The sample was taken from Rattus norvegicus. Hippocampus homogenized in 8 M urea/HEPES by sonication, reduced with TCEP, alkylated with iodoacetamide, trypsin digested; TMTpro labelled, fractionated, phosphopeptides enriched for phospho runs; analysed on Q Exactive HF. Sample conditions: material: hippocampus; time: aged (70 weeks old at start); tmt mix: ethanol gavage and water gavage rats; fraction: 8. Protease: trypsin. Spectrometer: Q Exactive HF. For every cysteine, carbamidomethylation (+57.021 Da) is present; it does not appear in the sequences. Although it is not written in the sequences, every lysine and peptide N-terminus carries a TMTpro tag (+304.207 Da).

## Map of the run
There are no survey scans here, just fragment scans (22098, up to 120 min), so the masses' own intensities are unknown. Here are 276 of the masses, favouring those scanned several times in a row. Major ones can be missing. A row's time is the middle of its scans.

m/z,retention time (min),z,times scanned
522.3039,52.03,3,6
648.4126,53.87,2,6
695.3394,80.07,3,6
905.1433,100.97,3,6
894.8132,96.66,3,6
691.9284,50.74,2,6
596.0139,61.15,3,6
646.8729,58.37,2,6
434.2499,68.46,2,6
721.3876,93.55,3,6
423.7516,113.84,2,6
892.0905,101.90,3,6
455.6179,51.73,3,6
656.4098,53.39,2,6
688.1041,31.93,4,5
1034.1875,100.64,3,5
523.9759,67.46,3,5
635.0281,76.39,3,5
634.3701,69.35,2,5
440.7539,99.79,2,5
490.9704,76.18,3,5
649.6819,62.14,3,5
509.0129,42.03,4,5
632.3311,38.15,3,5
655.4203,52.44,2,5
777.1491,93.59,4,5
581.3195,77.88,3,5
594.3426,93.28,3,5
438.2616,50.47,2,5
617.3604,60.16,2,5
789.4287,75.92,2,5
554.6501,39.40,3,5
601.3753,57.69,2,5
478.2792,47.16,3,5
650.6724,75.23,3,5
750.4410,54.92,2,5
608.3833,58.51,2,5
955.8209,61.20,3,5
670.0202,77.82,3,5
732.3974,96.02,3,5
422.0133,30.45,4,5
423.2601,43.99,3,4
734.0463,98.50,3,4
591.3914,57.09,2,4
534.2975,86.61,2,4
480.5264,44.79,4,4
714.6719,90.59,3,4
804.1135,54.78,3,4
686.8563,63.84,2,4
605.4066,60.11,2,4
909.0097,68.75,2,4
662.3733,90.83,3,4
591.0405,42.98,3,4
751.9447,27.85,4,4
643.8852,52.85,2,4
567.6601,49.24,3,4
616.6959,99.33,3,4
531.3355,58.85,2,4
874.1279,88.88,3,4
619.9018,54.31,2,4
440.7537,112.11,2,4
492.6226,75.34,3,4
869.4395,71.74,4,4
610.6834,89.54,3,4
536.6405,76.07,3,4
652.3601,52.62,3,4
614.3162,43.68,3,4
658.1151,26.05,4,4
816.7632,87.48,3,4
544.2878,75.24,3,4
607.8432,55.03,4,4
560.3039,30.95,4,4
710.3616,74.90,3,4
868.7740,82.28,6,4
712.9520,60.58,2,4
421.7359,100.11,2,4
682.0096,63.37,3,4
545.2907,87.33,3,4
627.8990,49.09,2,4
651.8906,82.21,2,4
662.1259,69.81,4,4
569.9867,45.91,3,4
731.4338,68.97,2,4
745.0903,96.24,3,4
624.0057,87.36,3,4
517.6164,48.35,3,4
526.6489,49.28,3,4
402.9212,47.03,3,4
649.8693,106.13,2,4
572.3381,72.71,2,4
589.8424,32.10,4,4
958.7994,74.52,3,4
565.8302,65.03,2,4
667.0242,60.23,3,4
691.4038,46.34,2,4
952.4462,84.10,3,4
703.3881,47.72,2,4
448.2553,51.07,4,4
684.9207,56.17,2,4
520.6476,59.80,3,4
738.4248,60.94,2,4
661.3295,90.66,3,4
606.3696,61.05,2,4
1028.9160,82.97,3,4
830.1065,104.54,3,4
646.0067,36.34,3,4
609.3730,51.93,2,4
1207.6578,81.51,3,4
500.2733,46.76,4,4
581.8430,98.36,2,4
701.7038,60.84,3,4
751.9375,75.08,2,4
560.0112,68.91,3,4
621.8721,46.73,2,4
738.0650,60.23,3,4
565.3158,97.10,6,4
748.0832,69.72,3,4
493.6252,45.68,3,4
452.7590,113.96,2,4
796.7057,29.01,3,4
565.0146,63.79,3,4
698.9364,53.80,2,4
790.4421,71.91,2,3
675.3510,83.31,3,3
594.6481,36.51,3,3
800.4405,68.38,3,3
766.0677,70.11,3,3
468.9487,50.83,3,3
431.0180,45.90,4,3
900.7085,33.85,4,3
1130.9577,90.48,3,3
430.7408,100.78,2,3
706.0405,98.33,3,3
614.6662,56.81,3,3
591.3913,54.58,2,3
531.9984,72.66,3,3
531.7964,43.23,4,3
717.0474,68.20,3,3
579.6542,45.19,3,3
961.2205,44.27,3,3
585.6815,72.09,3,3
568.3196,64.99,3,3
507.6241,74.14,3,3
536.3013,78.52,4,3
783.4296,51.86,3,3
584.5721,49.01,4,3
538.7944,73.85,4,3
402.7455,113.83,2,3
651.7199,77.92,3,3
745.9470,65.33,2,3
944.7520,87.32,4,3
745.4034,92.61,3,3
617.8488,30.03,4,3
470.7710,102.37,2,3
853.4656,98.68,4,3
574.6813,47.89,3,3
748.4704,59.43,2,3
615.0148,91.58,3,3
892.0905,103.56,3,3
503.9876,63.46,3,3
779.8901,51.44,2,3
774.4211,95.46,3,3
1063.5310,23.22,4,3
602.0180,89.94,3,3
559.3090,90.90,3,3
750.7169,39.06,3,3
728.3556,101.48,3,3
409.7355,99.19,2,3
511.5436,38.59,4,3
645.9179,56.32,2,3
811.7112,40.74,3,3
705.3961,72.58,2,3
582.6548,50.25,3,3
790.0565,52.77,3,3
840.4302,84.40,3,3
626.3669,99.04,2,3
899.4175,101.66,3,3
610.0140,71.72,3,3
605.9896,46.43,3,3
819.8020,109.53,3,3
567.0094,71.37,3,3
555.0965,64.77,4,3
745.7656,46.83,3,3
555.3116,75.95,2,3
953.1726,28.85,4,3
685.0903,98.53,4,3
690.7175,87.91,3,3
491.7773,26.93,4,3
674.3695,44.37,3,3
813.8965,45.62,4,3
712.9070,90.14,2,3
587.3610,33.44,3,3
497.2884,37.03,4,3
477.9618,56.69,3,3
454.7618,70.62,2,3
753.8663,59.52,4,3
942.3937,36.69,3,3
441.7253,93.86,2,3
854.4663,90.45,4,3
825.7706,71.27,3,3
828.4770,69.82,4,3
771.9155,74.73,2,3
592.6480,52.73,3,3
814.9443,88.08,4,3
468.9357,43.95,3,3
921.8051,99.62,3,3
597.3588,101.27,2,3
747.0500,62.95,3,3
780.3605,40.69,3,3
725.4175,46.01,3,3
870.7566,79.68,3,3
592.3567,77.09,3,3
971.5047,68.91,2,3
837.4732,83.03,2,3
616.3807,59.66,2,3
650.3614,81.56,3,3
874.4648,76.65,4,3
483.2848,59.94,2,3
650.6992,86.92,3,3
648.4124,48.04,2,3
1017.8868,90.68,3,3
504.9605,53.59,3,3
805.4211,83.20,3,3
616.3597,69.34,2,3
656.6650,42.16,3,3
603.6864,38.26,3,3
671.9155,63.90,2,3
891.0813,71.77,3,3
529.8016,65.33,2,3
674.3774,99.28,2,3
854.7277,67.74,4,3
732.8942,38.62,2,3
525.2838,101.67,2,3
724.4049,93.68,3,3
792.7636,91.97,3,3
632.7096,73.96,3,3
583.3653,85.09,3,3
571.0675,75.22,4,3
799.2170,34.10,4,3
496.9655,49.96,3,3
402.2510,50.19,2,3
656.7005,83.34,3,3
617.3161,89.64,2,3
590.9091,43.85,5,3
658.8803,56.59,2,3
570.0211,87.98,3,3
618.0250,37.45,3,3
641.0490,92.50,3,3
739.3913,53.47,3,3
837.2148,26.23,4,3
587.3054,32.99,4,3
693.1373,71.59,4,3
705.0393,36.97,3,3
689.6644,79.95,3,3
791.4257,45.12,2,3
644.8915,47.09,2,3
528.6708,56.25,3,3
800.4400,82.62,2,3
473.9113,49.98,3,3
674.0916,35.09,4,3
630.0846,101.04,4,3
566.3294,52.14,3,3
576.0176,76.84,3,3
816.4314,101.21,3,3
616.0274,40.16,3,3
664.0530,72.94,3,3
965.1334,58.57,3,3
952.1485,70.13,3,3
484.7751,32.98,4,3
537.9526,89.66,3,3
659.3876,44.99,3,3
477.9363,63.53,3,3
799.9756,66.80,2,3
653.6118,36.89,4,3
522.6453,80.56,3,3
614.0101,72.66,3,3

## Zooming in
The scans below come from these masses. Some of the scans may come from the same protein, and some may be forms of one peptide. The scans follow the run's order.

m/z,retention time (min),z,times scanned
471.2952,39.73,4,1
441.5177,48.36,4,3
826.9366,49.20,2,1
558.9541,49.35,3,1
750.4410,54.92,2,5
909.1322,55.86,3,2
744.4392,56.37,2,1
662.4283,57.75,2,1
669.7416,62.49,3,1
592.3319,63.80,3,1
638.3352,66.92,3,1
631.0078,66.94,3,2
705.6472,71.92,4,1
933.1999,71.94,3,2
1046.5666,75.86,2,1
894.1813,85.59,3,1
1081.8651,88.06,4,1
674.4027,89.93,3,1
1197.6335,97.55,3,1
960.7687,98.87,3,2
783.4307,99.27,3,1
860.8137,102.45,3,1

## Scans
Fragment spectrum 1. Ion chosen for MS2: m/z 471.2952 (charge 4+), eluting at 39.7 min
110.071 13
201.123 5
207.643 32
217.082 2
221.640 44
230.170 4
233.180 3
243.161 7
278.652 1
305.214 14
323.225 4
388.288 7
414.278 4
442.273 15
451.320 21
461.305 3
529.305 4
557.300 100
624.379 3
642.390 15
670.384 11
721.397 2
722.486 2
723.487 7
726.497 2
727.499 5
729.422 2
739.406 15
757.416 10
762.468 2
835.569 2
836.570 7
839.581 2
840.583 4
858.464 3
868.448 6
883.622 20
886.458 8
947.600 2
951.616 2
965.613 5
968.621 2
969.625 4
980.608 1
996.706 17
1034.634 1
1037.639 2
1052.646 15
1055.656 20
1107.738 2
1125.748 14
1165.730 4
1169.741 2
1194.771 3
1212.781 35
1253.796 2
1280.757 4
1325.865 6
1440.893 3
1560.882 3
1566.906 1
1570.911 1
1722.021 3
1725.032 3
Plausible peptides:
#1 HDLSELKK (0.99)
Protein: Golgin B1 (Golgb1, G3V6A8)
Explained peaks:
imm(H): 110.071
int LS: 201.123
int SE: 217.082
b1 2+: 221.640
intact tag: 305.214
a1: 414.278
b1: 442.273
y1: 451.320
a2: 529.305
b2: 557.300
a3: 642.390
b3: 670.384
a4: 729.422
b4-H2O: 739.406
b4: 757.416
int SELK: 762.468
a5: 858.464
b5-H2O: 868.448
y2: 883.622
b5: 886.458
y3: 996.706
y4-H2O: 1107.738
y4: 1125.748
y5-H2O: 1194.771
y5: 1212.781
y6: 1325.865
y7: 1440.893

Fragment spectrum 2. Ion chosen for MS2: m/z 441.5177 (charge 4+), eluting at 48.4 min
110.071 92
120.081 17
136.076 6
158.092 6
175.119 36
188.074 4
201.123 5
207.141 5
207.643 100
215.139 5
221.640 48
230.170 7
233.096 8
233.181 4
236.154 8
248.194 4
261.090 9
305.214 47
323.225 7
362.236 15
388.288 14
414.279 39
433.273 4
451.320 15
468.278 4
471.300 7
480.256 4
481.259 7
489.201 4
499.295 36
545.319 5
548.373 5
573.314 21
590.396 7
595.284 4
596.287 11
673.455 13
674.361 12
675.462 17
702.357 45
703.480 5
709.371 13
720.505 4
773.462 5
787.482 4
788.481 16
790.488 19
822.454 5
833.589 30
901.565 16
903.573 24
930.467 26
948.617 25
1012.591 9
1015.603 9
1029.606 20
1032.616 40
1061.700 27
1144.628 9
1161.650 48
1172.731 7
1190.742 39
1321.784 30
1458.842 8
Plausible peptides:
#1 HMEIDIIKR (0.99)
Protein: Similar to Vacuolar protein sorting 26 homolog (VPS26 protein homolog), isoform CRA_a (Vps26b, M0R4K2)
Explained peaks:
imm(H): 110.071
y1-NH3: 158.092
y1: 175.119
b1 2+: 221.640
int ME-CO: 233.096
int ME: 261.090
intact tag: 305.214
a1: 414.279
int MEID: 489.201
a2: 545.319
b2: 573.314
y2-NH3: 590.396
a3: 674.361
b3: 702.357
y3-NH3: 703.480
y3: 720.505
y4: 833.589
b5: 930.467
y5: 948.617
y6: 1061.700
y7-H2O: 1172.731
y7: 1190.742
y8: 1321.784

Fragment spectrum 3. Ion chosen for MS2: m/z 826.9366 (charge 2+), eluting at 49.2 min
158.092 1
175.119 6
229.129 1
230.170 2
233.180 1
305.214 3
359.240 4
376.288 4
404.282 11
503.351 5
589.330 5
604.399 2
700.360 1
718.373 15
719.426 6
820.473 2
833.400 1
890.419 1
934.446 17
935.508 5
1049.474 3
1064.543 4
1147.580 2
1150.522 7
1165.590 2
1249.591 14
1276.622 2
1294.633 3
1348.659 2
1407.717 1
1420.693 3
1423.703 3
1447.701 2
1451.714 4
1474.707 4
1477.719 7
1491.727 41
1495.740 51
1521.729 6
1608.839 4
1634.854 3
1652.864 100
Plausible peptides:
#1 VVTDTDETELAR (0.99)
Protein: Eukaryotic translation initiation factor 2 subunit 1 (Eif2s1, P68101)
Explained peaks:
y1-NH3: 158.092
y1: 175.119
y2-NH3: 229.129
intact tag: 305.214
y3: 359.240
a1: 376.288
b1: 404.282
b2: 503.351
y5: 589.330
b3: 604.399
y6-H2O: 700.360
y6: 718.373
b4: 719.426
b5: 820.473
y7: 833.400
y8: 934.446
b6: 935.508
y9: 1049.474
b7: 1064.543
b8-H2O: 1147.580
y10: 1150.522
b8: 1165.590
y11: 1249.591
b9-H2O: 1276.622
b9: 1294.633
b10: 1407.717
p: 1652.864

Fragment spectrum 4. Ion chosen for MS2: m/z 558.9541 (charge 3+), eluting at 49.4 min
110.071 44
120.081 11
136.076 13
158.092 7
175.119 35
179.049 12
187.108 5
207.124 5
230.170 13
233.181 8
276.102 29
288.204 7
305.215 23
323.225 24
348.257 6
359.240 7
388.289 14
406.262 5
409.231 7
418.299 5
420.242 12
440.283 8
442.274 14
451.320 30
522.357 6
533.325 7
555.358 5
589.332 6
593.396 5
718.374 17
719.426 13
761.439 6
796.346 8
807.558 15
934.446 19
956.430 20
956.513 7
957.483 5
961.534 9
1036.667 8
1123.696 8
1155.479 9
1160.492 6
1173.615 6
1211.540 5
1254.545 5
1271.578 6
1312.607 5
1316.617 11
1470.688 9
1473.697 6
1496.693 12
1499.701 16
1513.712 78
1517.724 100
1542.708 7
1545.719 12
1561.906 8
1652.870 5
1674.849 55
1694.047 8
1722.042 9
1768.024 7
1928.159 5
Against scan 3, this peptide measures about 21.98 Da heavier. Recurring here: that scan's b4, y1, y3, y5 and y6. Moved by the same mass: that scan's b6 to 957.483, b9 to 1316.617, y8 to 956.430, y11 to 1271.578.
Plausible peptides:
#1 VVTDTDETELAR + a sodium ion in place of a proton (+21.982 Da) (site open) (0.90)
Protein: Eukaryotic translation initiation factor 2 subunit 1 (Eif2s1, P68101)
Explained peaks:
y1-NH3: 158.092
y1: 175.119
intact tag: 305.215
y3: 359.240
y5: 589.332
y6: 718.374
b4: 719.426
y8: 956.430
b6: 957.483
y10-NH3: 1155.479
y11-NH3: 1254.545
y11: 1271.578
b9: 1316.617
p: 1674.849

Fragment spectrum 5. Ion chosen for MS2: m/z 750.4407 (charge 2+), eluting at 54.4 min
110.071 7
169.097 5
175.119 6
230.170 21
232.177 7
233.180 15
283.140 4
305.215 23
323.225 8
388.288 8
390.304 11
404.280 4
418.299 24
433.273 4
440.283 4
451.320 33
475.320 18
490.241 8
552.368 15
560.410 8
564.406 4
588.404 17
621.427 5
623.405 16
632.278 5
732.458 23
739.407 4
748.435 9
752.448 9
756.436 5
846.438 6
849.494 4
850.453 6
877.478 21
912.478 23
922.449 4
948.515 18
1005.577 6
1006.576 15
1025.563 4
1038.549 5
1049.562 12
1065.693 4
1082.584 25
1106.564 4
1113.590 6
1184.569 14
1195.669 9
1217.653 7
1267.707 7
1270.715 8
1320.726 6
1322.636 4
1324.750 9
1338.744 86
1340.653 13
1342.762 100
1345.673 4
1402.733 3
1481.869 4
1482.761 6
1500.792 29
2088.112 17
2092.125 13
Plausible peptides:
#1 LGICEATK (0.99)
Protein: Solute carrier organic anion transporter family member 1C1 (Slco1c1, Q9EPZ7)
Explained peaks:
intact tag: 305.215
a1: 390.304
b1: 418.299
y1: 451.320
b2: 475.320
y2: 552.368
a3: 560.410
b3: 588.404
y3: 623.405
b4: 748.435
y4: 752.448
b5: 877.478
y5: 912.478
b6: 948.515
y6: 1025.563
b7: 1049.562
y7: 1082.584

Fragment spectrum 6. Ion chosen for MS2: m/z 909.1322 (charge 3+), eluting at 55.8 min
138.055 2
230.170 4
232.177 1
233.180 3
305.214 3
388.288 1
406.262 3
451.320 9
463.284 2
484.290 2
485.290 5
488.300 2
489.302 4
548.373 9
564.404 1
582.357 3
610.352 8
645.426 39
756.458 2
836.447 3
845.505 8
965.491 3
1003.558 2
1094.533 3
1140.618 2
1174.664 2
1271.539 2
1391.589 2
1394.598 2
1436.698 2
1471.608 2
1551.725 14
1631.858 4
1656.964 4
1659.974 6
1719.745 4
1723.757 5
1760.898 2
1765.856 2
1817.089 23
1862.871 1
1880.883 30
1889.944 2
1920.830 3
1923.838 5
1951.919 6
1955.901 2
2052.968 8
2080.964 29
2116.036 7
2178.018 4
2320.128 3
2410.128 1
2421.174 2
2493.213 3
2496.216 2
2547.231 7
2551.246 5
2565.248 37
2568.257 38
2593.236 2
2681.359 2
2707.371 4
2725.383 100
Plausible peptides:
#1 TGFPEEEGREDLTDAEPPK (0.99)
Protein: MIA SH3 domain ER export factor 3 (Mia3, A0ABK0LMS4)
Explained peaks:
intact tag: 305.214
b1: 406.262
y1: 451.320
b2: 463.284
y2: 548.373
a3: 582.357
b3: 610.352
y3: 645.426
y4-H2O: 756.458
b5: 836.447
y5: 845.505
b6: 965.491
b7: 1094.533
y8: 1174.664
b10: 1436.698
b11: 1551.725
y12: 1631.858
y13: 1760.898
b13: 1765.856
b14-H2O: 1862.871
b14: 1880.883
y14: 1889.944
b15: 1951.919
a16: 2052.968
b16: 2080.964
y16: 2116.036
b17: 2178.018
y18: 2320.128
p: 2725.383

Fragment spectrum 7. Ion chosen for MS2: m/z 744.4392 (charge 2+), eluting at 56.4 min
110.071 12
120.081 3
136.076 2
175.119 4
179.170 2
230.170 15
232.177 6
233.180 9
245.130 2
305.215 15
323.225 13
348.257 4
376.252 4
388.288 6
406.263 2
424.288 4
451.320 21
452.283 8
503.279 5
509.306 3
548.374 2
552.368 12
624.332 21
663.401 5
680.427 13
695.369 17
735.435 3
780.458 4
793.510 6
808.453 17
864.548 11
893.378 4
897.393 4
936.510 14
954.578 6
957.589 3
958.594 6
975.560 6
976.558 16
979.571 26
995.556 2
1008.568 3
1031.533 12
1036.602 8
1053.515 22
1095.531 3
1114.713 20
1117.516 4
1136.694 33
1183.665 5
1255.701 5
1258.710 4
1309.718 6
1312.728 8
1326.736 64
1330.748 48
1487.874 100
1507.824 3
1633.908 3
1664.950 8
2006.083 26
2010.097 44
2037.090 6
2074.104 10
Plausible peptides:
#1 FGDAIQTK (0.99)
Protein: Golgin B1 (Golgb1, G3V6A8)
Explained peaks:
imm(F): 120.081
intact tag: 305.215
a1: 424.288
y1: 451.320
b1: 452.283
b2: 509.306
y2: 552.368
b3: 624.332
y3-NH3: 663.401
y3: 680.427
b4: 695.369
p-H2O 2+: 735.435
a5: 780.458
y4: 793.510
b5: 808.453
y5: 864.548
b6: 936.510
y6: 979.571
y7: 1036.602
p: 1487.874

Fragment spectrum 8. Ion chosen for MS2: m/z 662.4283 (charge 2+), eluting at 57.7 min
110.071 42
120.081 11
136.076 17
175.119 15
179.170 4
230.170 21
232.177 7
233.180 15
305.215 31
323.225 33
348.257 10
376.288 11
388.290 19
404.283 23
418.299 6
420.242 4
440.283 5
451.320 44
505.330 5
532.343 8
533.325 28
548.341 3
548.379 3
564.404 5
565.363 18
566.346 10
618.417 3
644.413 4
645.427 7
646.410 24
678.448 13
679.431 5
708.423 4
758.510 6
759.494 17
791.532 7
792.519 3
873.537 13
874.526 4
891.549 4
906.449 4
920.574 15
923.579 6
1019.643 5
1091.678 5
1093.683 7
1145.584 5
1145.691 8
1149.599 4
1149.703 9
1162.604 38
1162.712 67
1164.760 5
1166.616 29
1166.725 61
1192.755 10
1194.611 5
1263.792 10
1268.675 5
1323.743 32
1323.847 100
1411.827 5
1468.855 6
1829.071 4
Plausible peptides:
#1 VAVALDK (0.80)
Protein: E3 ubiquitin-protein ligase HERC2 (Herc2, A0A0G2JUC9), if the peptide is right
Explained peaks:
intact tag: 305.215
a1: 376.288
b1: 404.283
y1: 451.320
y2-H2O: 548.341
y2: 566.346
b4: 645.427
y3: 679.431
b5: 758.510
b6: 873.537
y6: 920.574
p: 1323.847

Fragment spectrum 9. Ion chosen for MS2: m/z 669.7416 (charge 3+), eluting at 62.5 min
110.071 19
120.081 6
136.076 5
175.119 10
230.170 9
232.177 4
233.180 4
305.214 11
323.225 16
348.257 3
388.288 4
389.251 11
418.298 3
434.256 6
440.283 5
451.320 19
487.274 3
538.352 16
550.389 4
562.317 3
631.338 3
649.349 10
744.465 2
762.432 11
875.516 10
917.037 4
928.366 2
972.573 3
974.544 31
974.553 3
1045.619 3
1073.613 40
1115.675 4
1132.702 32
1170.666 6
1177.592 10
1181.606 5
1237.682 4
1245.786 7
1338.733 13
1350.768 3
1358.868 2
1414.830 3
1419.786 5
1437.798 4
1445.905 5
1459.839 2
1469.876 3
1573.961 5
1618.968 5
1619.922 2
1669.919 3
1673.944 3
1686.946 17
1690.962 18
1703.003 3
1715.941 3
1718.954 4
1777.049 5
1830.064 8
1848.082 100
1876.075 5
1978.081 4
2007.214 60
Plausible peptides:
#1 EQSLLPVKDTLR (0.99)
Protein: Phosphatidylinositol-3,5-bisphosphate 3-phosphatase MTMR6 (Mtmr6, A0A0G2JXT6)
Explained peaks:
y1: 175.119
intact tag: 305.214
y3: 389.251
b1: 434.256
b2: 562.317
b3-H2O: 631.338
b3: 649.349
b4: 762.432
b5: 875.516
b6: 972.573
y7-NH3: 1115.675
y7: 1132.702
y8: 1245.786
y9: 1358.868
y10: 1445.905
y11: 1573.961
b9: 1618.968
b10-NH3: 1703.003
p: 2007.214

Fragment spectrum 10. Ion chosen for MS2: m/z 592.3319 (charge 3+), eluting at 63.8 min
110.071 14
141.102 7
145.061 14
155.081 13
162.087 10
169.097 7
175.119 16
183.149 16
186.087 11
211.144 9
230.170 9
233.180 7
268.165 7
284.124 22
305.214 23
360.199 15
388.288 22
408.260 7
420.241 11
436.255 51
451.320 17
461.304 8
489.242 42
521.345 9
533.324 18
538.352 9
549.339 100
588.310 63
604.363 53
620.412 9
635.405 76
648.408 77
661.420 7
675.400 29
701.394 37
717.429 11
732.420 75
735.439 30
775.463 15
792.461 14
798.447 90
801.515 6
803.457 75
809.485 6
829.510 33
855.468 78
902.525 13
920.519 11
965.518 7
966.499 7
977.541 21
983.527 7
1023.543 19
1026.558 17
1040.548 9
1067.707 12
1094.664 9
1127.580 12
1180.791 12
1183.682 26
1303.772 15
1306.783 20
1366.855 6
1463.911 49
Plausible peptides:
#1 MLVSGQGPLVENAR (0.99)
Protein: Haloacid dehalogenase like hydrolase domain containing 5 (Hdhd5, D3ZQB6)
Explained peaks:
int SG: 145.061
int GP: 155.081
y1: 175.119
int PL-CO: 183.149
int GQ: 186.087
int PL: 211.144
int GPL: 268.165
intact tag: 305.214
y3: 360.199
a1: 408.260
b1: 436.255
y4: 489.242
a2: 521.345
b2: 549.339
y5: 588.310
a3: 620.412
b3: 648.408
y6: 701.394
b4-H2O: 717.429
b4: 735.439
b5: 792.461
y7: 798.447
y8: 855.468
b6: 920.519
y9-H2O: 965.518
y9-NH3: 966.499
b7: 977.541
y9: 983.527
y10: 1040.548
y11: 1127.580

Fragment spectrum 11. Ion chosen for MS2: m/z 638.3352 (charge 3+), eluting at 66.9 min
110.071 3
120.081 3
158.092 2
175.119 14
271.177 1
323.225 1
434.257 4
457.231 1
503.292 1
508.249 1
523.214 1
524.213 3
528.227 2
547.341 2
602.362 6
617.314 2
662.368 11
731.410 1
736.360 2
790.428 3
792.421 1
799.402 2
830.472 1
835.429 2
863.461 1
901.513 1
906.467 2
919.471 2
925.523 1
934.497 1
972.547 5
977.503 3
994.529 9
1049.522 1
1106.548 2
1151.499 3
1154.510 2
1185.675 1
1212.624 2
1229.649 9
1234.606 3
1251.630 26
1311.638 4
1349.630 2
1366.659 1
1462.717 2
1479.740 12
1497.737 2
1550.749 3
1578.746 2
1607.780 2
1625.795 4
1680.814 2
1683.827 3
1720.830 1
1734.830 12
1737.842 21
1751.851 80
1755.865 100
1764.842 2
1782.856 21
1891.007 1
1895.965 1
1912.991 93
Plausible peptides:
#1 EIDQEAAVEVSQLR with a sodium ion in place of a proton (+21.982 Da); the site is not settled (0.90)
Protein: Cytochrome b-c1 complex subunit Rieske, mitochondrial (Uqcrfs1, P20788)
Explained peaks:
y1-NH3: 158.092
y1: 175.119
y2-NH3: 271.177
b1: 434.257
y4: 503.292
b2: 547.341
y5: 602.362
y11-H2O 2+: 617.314
b3: 662.368
y6: 731.410
b4: 790.428
y7: 830.472
y8: 901.513
y9: 972.547
y10-NH3: 1106.548
y11-NH3: 1234.606
y11: 1251.630
b9: 1311.638
y12-NH3: 1349.630
y12: 1366.659
y13-NH3: 1462.717
y13: 1479.740
b11: 1497.737
b12-H2O: 1607.780
b12: 1625.795
p: 1912.991

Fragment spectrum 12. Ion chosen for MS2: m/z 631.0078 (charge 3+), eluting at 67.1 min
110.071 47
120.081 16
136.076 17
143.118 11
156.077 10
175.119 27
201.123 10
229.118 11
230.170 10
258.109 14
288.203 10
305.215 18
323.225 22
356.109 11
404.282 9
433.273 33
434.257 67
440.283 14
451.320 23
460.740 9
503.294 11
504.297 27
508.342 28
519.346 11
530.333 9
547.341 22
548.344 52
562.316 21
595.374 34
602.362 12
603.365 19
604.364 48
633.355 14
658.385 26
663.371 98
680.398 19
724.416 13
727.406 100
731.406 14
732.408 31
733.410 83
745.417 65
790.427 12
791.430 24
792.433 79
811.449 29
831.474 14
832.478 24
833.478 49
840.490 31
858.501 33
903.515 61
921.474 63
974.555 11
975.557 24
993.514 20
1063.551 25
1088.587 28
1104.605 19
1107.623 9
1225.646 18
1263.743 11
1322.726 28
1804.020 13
Relative to scan 11, this peptide measures about 21.98 Da lighter. The peaks in common include scan 11's b1, b2, b4, y1, y4, y5 and y6.
Plausible peptides:
#1 EIDQEAAVEVSQLR (0.90)
Protein: Cytochrome b-c1 complex subunit Rieske, mitochondrial (Uqcrfs1, P20788)
Explained peaks:
y1: 175.119
y2: 288.203
intact tag: 305.215
b1: 434.257
y4: 503.294
a2: 519.346
b2: 547.341
y5: 602.362
y6: 731.406
b4: 790.427

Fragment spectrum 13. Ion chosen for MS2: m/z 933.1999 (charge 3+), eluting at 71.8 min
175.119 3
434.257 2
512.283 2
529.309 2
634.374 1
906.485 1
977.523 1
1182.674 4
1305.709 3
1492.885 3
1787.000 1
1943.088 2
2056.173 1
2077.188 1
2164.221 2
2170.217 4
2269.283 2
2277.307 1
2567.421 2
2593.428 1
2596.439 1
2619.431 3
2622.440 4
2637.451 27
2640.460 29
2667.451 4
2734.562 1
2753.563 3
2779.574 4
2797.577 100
Plausible peptides:
#1 ESLSGQAATRPLVATVGLNVPASVR (0.99)
Protein: Cytochrome b-c1 complex subunit Rieske, mitochondrial (Uqcrfs1, P20788)
Explained peaks:
y1: 175.119
b1: 434.257
y5-NH3: 512.283
y5: 529.309
b3: 634.374
b6: 906.485
b7: 977.523
y24 2+: 1182.674
b10: 1305.709
y15: 1492.885
b15: 1787.000
b17: 1943.088
b18: 2056.173
y21: 2077.188
y22: 2164.221
b19: 2170.217
b20: 2269.283
y23: 2277.307
p: 2797.577

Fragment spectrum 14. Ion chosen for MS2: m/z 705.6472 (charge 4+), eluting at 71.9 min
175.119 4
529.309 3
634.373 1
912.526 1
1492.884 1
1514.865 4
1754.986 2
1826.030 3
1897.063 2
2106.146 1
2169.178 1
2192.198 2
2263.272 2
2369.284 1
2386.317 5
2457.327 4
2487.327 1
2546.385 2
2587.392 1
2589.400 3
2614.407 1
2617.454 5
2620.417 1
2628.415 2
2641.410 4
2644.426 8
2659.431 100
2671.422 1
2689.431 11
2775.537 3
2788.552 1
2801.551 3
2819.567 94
Plausible peptides: no peptide assigned

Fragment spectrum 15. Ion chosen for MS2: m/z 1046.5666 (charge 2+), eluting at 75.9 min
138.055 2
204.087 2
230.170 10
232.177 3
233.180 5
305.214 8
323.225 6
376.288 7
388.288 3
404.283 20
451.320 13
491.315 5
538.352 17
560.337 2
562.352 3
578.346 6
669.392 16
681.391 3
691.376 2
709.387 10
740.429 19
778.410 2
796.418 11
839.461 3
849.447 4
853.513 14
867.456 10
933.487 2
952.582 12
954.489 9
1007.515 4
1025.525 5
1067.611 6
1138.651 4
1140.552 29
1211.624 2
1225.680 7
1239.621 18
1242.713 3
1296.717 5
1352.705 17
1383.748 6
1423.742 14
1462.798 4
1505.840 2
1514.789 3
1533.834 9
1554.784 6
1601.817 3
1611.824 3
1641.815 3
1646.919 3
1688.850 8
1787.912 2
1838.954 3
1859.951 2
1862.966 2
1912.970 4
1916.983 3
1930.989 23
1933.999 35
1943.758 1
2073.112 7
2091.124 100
Plausible peptides:
#1 VSSMSASADVLAMSK (0.99)
Protein: Cytochrome b-c1 complex subunit Rieske, mitochondrial (Uqcrfs1, P20788)
Explained peaks:
intact tag: 305.214
a1: 376.288
b1: 404.283
y1: 451.320
b2: 491.315
y2: 538.352
b3-H2O: 560.337
b3: 578.346
y3: 669.392
a4: 681.391
b4-H2O: 691.376
b4: 709.387
y4: 740.429
b5-H2O: 778.410
b5: 796.418
a6: 839.461
b6-H2O: 849.447
y5: 853.513
b6: 867.456
y6: 952.582
b7: 954.489
b8-H2O: 1007.515
b8: 1025.525
y7: 1067.611
y8: 1138.651
b9: 1140.552
a10: 1211.624
y9: 1225.680
b10: 1239.621
y10: 1296.717
b11: 1352.705
y11: 1383.748
b12: 1423.742
y12: 1514.789
b13: 1554.784
y13: 1601.817
b14: 1641.815
y14: 1688.850

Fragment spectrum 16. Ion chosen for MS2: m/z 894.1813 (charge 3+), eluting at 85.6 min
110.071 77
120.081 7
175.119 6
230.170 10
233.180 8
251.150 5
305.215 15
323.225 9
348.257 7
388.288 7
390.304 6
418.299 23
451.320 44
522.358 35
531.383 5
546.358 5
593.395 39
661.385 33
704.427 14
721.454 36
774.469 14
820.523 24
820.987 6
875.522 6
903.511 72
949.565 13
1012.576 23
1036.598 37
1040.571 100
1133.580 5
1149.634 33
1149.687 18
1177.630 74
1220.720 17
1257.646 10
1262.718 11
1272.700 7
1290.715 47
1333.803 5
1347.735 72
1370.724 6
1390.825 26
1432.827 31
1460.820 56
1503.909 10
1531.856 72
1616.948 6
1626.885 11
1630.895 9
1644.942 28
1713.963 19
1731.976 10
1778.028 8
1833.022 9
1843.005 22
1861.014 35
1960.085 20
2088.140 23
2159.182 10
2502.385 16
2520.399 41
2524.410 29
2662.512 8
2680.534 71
Plausible peptides:
#1 IQDLEHHLGLALSEVQAAK (0.99)
Protein: RAB GTPase activating protein 1 (Rabgap1, D3ZX42)
Explained peaks:
imm(H): 110.071
int HL: 251.150
intact tag: 305.215
a1: 390.304
b1: 418.299
y1: 451.320
y2: 522.358
b2: 546.358
y3: 593.395
b3: 661.385
y4-NH3: 704.427
y4: 721.454
b4: 774.469
y5: 820.523
y13 2+: 820.987
a5: 875.522
b5: 903.511
y6: 949.565
a6: 1012.576
y7: 1036.598
b6: 1040.571
a7: 1149.634
y8: 1149.687
b7: 1177.630
y9: 1220.720
a8: 1262.718
b8-H2O: 1272.700
b8: 1290.715
y10: 1333.803
b9: 1347.735
y11: 1390.825
a10: 1432.827
b10: 1460.820
y12: 1503.909
b11: 1531.856
a12: 1616.948
b12: 1644.942
b13-H2O: 1713.963
b13: 1731.976
y14: 1778.028
a14: 1833.022
b14-H2O: 1843.005
b14: 1861.014
b15: 1960.085
b16: 2088.140
b17: 2159.182
p: 2680.534

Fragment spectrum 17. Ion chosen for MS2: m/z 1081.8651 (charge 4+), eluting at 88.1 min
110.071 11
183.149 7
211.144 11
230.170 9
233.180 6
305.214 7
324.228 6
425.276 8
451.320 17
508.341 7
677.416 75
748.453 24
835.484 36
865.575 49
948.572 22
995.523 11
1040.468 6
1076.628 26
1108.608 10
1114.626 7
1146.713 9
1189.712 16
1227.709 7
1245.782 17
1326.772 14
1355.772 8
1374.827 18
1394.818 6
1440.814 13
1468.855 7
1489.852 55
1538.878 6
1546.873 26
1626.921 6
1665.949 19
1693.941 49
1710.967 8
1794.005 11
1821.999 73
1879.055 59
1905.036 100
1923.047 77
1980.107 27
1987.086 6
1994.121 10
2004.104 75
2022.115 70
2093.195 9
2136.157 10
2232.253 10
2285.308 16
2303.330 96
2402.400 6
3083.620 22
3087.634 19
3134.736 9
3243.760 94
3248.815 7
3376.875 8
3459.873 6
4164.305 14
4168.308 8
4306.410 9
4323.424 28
Plausible peptides:
#1 GAKPPSVEDGFQTVPLITPLEVNHLQLSAPEK (0.99)
Protein: Neuronal vesicle trafficking-associated protein 2 (Nsg2, Q3KR51)
Explained peaks:
imm(H): 110.071
int PL-CO: 183.149
int PL: 211.144
intact tag: 305.214
int PLI: 324.228
int PLIT: 425.276
y1: 451.320
y3: 677.416
y4: 748.453
y5: 835.484
b3: 865.575
y6: 948.572
y7: 1076.628
b6: 1146.713
y8: 1189.712
b7: 1245.782
y9: 1326.772
b8: 1374.827
y10: 1440.814
b9: 1489.852
b10: 1546.873
a11: 1665.949
b11: 1693.941
a12: 1794.005
b12: 1821.999
y14: 1879.055
b13-H2O: 1905.036
b13: 1923.047
y15: 1980.107
a14: 1994.121
b14-H2O: 2004.104
b14: 2022.115
y16: 2093.195
b16: 2232.253
y18-H2O: 2285.308
y18: 2303.330
y19: 2402.400
b25: 3248.815
b26: 3376.875
y29: 3459.873

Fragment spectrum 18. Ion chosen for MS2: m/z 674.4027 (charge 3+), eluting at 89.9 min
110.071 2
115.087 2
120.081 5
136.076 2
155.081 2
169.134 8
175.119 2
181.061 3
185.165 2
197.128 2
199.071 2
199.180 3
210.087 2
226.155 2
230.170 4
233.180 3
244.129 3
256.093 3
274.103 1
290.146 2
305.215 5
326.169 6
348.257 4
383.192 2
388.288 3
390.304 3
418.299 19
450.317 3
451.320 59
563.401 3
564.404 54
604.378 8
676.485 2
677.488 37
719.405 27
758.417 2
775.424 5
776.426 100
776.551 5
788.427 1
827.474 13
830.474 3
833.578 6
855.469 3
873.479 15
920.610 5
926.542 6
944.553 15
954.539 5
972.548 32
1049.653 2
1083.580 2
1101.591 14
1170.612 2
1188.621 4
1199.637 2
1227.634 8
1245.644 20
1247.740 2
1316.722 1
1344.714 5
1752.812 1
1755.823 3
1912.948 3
Plausible peptides:
#1 IWDGPVESGVLLK (0.99)
Protein: CUB and Sushi multiple domains 2 (Csmd2, A0ABK0LJ80)
Explained peaks:
int GP: 155.081
int PV-CO: 169.134
int PV: 197.128
int SGV: 244.129
int ESG-H2O: 256.093
int ESG: 274.103
intact tag: 305.215
int PVE: 326.169
int GPVE: 383.192
a1: 390.304
b1: 418.299
y1: 451.320
y2: 564.404
b2: 604.378
y3: 677.488
b3: 719.405
b4-H2O: 758.417
b4: 776.426
y4: 776.551
y5: 833.578
b5-H2O: 855.469
b5: 873.479
y6: 920.610
a6: 944.553
b6-H2O: 954.539
b6: 972.548
y7: 1049.653
b7-H2O: 1083.580
b7: 1101.591
b8-H2O: 1170.612
b8: 1188.621
b9-H2O: 1227.634
b9: 1245.644
a10: 1316.722
b10: 1344.714

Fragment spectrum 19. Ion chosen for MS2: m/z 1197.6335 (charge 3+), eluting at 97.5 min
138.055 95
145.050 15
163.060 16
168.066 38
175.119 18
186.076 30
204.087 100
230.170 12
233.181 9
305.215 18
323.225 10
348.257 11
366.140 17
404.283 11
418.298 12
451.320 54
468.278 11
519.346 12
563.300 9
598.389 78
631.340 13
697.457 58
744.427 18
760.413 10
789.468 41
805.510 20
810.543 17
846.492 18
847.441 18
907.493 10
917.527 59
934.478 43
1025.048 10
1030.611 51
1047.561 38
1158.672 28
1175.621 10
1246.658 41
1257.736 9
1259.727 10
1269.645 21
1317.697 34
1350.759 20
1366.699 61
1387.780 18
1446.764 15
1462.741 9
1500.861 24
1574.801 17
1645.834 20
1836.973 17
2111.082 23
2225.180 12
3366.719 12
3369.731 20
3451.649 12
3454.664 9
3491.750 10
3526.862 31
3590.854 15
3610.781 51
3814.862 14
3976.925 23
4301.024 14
Plausible peptides:
#1 EELIGALQTQLSQTQAEQAAQLSSMQQVVR as its M+1 isotope (0.99)
Protein: Golgin B1 (Golgb1, G3V6A8)
Explained peaks:
y1: 175.119
intact tag: 305.215
b2: 563.300
y6: 760.413
b4: 789.468
b5: 846.492
y7: 847.441
b6: 917.527
y8: 934.478
b7: 1030.611
y9: 1047.561
b8: 1158.672
y10: 1175.621
y11: 1246.658
b9: 1259.727
y12: 1317.697
b10: 1387.780
b11: 1500.861
y14: 1574.801
y15: 1645.834

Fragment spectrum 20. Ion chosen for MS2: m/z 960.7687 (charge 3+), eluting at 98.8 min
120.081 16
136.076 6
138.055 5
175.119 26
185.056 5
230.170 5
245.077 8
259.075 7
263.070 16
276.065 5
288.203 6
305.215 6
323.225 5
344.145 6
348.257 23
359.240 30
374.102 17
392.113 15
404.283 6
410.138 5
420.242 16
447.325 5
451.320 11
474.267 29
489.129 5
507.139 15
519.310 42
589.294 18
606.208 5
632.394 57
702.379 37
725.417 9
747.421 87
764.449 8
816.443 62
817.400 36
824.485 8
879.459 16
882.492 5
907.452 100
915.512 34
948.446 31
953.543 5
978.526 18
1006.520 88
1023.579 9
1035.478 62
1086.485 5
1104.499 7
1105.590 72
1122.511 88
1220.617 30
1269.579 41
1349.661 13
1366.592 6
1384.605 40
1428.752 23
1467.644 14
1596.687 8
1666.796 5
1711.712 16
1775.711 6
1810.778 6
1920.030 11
Plausible peptides:
#1 DVLDCVVDEM(+15.99)DFSSMDLDDALR (0.99)
Protein: IQ motif and Sec7 domain ArfGEF 2 (Iqsec2, A0A8I6GKX8)
Explained peaks:
imm(F): 120.081
y1: 175.119
int DE: 245.077
int M(+15.99)D: 263.070
int DC: 276.065
y2: 288.203
intact tag: 305.215
int VDE: 344.145
y3: 359.240
int DEM(+15.99)-H2O: 374.102
int DEM(+15.99): 392.113
int M(+15.99)DF: 410.138
b1: 420.242
y4: 474.267
int DEM(+15.99)D: 507.139
b2: 519.310
y5: 589.294
b3: 632.394
y6: 702.379
b4: 747.421
y7: 817.400
a5: 879.459
b5: 907.452
y8: 948.446
a6: 978.526
b6: 1006.520
y9: 1035.478
y10-H2O: 1104.499
b7: 1105.590
y10: 1122.511
b8: 1220.617
y11: 1269.579
b9: 1349.661
y12-H2O: 1366.592
y12: 1384.605
y13-CH4SO: 1467.644
y14-CH4SO: 1596.687
y15-CH4SO: 1711.712
y15: 1775.711
y16-CH4SO: 1810.778

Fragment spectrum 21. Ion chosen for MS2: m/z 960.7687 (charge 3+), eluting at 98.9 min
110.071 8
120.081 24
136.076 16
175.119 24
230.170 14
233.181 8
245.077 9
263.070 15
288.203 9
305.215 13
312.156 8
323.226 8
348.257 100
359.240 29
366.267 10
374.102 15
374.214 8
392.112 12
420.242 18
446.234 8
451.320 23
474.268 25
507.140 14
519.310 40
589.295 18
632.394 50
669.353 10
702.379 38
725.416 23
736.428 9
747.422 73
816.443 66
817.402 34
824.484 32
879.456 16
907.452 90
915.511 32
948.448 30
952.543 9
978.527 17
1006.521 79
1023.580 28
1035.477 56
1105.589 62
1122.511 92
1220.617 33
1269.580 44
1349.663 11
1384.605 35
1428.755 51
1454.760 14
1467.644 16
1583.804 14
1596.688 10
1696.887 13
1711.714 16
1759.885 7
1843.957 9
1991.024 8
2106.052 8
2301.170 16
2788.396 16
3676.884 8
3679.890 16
The same precursor as scan 20 and at about the same time. The peaks in common include scan 20's y5, y6, y7, y8, y9, y10, y11 and y12.
Plausible peptides:
#1 DVLDCVVDEM(+15.99)DFSSMDLDDALR (0.99)
Protein: IQ motif and Sec7 domain ArfGEF 2 (Iqsec2, A0A8I6GKX8)
Explained peaks:
imm(F): 120.081
y1: 175.119
int DE: 245.077
int M(+15.99)D: 263.070
y2: 288.203
intact tag: 305.215
y3: 359.240
int DEM(+15.99)-H2O: 374.102
int DEM(+15.99): 392.112
b1: 420.242
y4: 474.268
int DEM(+15.99)D: 507.140
b2: 519.310
y5: 589.295
b3: 632.394
y6: 702.379
b4: 747.422
y7: 817.402
a5: 879.456
b5: 907.452
y8: 948.448
a6: 978.527
b6: 1006.521
y9: 1035.477
b7: 1105.589
y10: 1122.511
b8: 1220.617
y11: 1269.580
b9: 1349.663
y12: 1384.605
y13-CH4SO: 1467.644
y14-CH4SO: 1596.688
y15-CH4SO: 1711.714

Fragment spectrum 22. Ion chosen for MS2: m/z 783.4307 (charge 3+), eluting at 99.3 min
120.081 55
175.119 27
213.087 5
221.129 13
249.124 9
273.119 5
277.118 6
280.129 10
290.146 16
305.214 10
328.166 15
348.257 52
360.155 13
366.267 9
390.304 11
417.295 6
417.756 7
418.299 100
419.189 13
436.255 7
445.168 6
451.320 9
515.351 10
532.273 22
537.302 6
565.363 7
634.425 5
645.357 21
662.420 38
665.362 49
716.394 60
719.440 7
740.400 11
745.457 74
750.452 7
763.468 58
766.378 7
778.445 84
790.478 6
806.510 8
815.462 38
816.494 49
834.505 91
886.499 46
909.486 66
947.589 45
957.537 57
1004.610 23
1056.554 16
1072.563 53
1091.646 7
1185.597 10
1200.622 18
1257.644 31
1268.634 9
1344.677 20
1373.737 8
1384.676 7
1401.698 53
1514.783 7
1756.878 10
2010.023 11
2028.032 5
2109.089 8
Plausible peptides:
#1 LPFTALGSGQDAAVALLEDR (0.99)
Protein: Proteasome subunit beta type-10 (Psmb10, Q4KM35)
Explained peaks:
imm(F): 120.081
y1: 175.119
int FT-CO: 221.129
int FT: 249.124
y2-NH3: 273.119
y2: 290.146
intact tag: 305.214
a1: 390.304
b1: 418.299
y3: 419.189
b2: 515.351
y4: 532.273
a3: 634.425
y5: 645.357
b3: 662.420
y6: 716.394
b4-H2O: 745.457
b4: 763.468
a5: 806.510
y7: 815.462
b5-H2O: 816.494
b5: 834.505
y8: 886.499
b6: 947.589
y9: 957.537
b7: 1004.610
y10: 1072.563
b8: 1091.646
y11: 1200.622
y12: 1257.644
y13: 1344.677
b11-H2O: 1373.737
y14-NH3: 1384.676
y14: 1401.698
y15: 1514.783

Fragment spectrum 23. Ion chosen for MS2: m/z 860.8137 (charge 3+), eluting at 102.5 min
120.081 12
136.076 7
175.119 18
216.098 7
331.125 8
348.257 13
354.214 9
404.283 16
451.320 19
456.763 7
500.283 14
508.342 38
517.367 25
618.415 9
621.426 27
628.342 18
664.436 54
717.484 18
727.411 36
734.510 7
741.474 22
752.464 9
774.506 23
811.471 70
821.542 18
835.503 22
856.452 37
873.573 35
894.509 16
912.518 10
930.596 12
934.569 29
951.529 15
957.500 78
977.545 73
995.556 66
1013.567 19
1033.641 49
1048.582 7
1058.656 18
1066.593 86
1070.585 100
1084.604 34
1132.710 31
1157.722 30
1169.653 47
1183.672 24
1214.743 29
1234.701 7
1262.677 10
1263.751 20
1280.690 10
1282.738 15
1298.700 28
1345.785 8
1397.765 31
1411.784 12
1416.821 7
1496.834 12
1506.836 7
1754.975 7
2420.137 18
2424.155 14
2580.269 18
Plausible peptides:
#1 VLFM(+15.99)TTAVDLVITEVQEPVR (0.99)
Protein: RAB GTPase activating protein 1 (Rabgap1, D3ZX42)
Explained peaks:
imm(F): 120.081
y1: 175.119
y3-NH3: 354.214
b1: 404.283
y4: 500.283
b2: 517.367
y5: 628.342
b3: 664.436
y6: 727.411
b4: 811.471
y7: 856.452
b5-H2O: 894.509
b5: 912.518
y8: 957.500
b6-H2O: 995.556
b6: 1013.567
b7-H2O: 1066.593
y9: 1070.585
b7: 1084.604
y10: 1169.653
b8: 1183.672
b9-CH4SO: 1234.701
b9-H2O: 1280.690
y11: 1282.738
b9: 1298.700
y12: 1397.765
b10: 1411.784
y13: 1496.834

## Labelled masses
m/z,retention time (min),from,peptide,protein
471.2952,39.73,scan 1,HDLSELKK,Golgb1
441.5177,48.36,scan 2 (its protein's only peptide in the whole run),HMEIDIIKR,Vps26b (rests on one peptide)
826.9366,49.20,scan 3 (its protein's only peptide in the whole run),VVTDTDETELAR,Eif2s1 (rests on one peptide)
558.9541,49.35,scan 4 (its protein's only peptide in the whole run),"VVTDTDETELAR plus a sodium ion in place of a proton (+21.982 Da), site not determined",Eif2s1 (rests on one peptide)
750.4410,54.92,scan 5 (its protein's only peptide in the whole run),LGICEATK,Slco1c1 (rests on one peptide)
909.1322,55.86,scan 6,TGFPEEEGREDLTDAEPPK,Mia3
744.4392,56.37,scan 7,FGDAIQTK,Golgb1
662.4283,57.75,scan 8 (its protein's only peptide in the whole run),VAVALDK (uncertain),"Herc2, if the peptide is right (rests on one peptide)"
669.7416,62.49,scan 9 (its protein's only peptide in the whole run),EQSLLPVKDTLR,Mtmr6 (rests on one peptide)
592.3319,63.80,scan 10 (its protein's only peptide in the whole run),MLVSGQGPLVENAR,Hdhd5 (rests on one peptide)
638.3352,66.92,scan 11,EIDQEAAVEVSQLR with a sodium ion in place of a proton (+21.982 Da); the site is not settled,Uqcrfs1
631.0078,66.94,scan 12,EIDQEAAVEVSQLR,Uqcrfs1
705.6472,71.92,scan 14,unlabelled,-
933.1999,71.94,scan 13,ESLSGQAATRPLVATVGLNVPASVR,Uqcrfs1
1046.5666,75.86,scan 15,VSSMSASADVLAMSK,Uqcrfs1
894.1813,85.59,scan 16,IQDLEHHLGLALSEVQAAK,Rabgap1
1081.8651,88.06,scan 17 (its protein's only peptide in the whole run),GAKPPSVEDGFQTVPLITPLEVNHLQLSAPEK,Nsg2 (rests on one peptide)
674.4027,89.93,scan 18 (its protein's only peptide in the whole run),IWDGPVESGVLLK,Csmd2 (rests on one peptide)
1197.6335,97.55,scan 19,EELIGALQTQLSQTQAEQAAQLSSMQQVVR as its M+1 isotope,Golgb1
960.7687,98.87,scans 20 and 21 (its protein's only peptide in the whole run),DVLDCVVDEM(+15.99)DFSSMDLDDALR,Iqsec2 (rests on one peptide)
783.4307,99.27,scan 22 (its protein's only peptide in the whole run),LPFTALGSGQDAAVALLEDR,Psmb10 (rests on one peptide)
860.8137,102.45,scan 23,VLFM(+15.99)TTAVDLVITEVQEPVR,Rabgap1

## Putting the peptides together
- Scans 1, 7 and 19: 3 peptides of Golgin B1 (Golgb1, G3V6A8). These scans cover residues 197-226, 2192-2199 and 3117-3124 of its 3228 residues.
- Scans 11, 12, 13 and 15: 3 peptides of Cytochrome b-c1 complex subunit Rieske, mitochondrial (Uqcrfs1, P20788). These scans cover residues 53-77, 137-151 and 183-196 of its 274 residues.
- Scans 16 and 23: 2 peptides of RAB GTPase activating protein 1 (Rabgap1, D3ZX42). These scans cover residues 400-419 and 1024-1042 of its 1065 residues.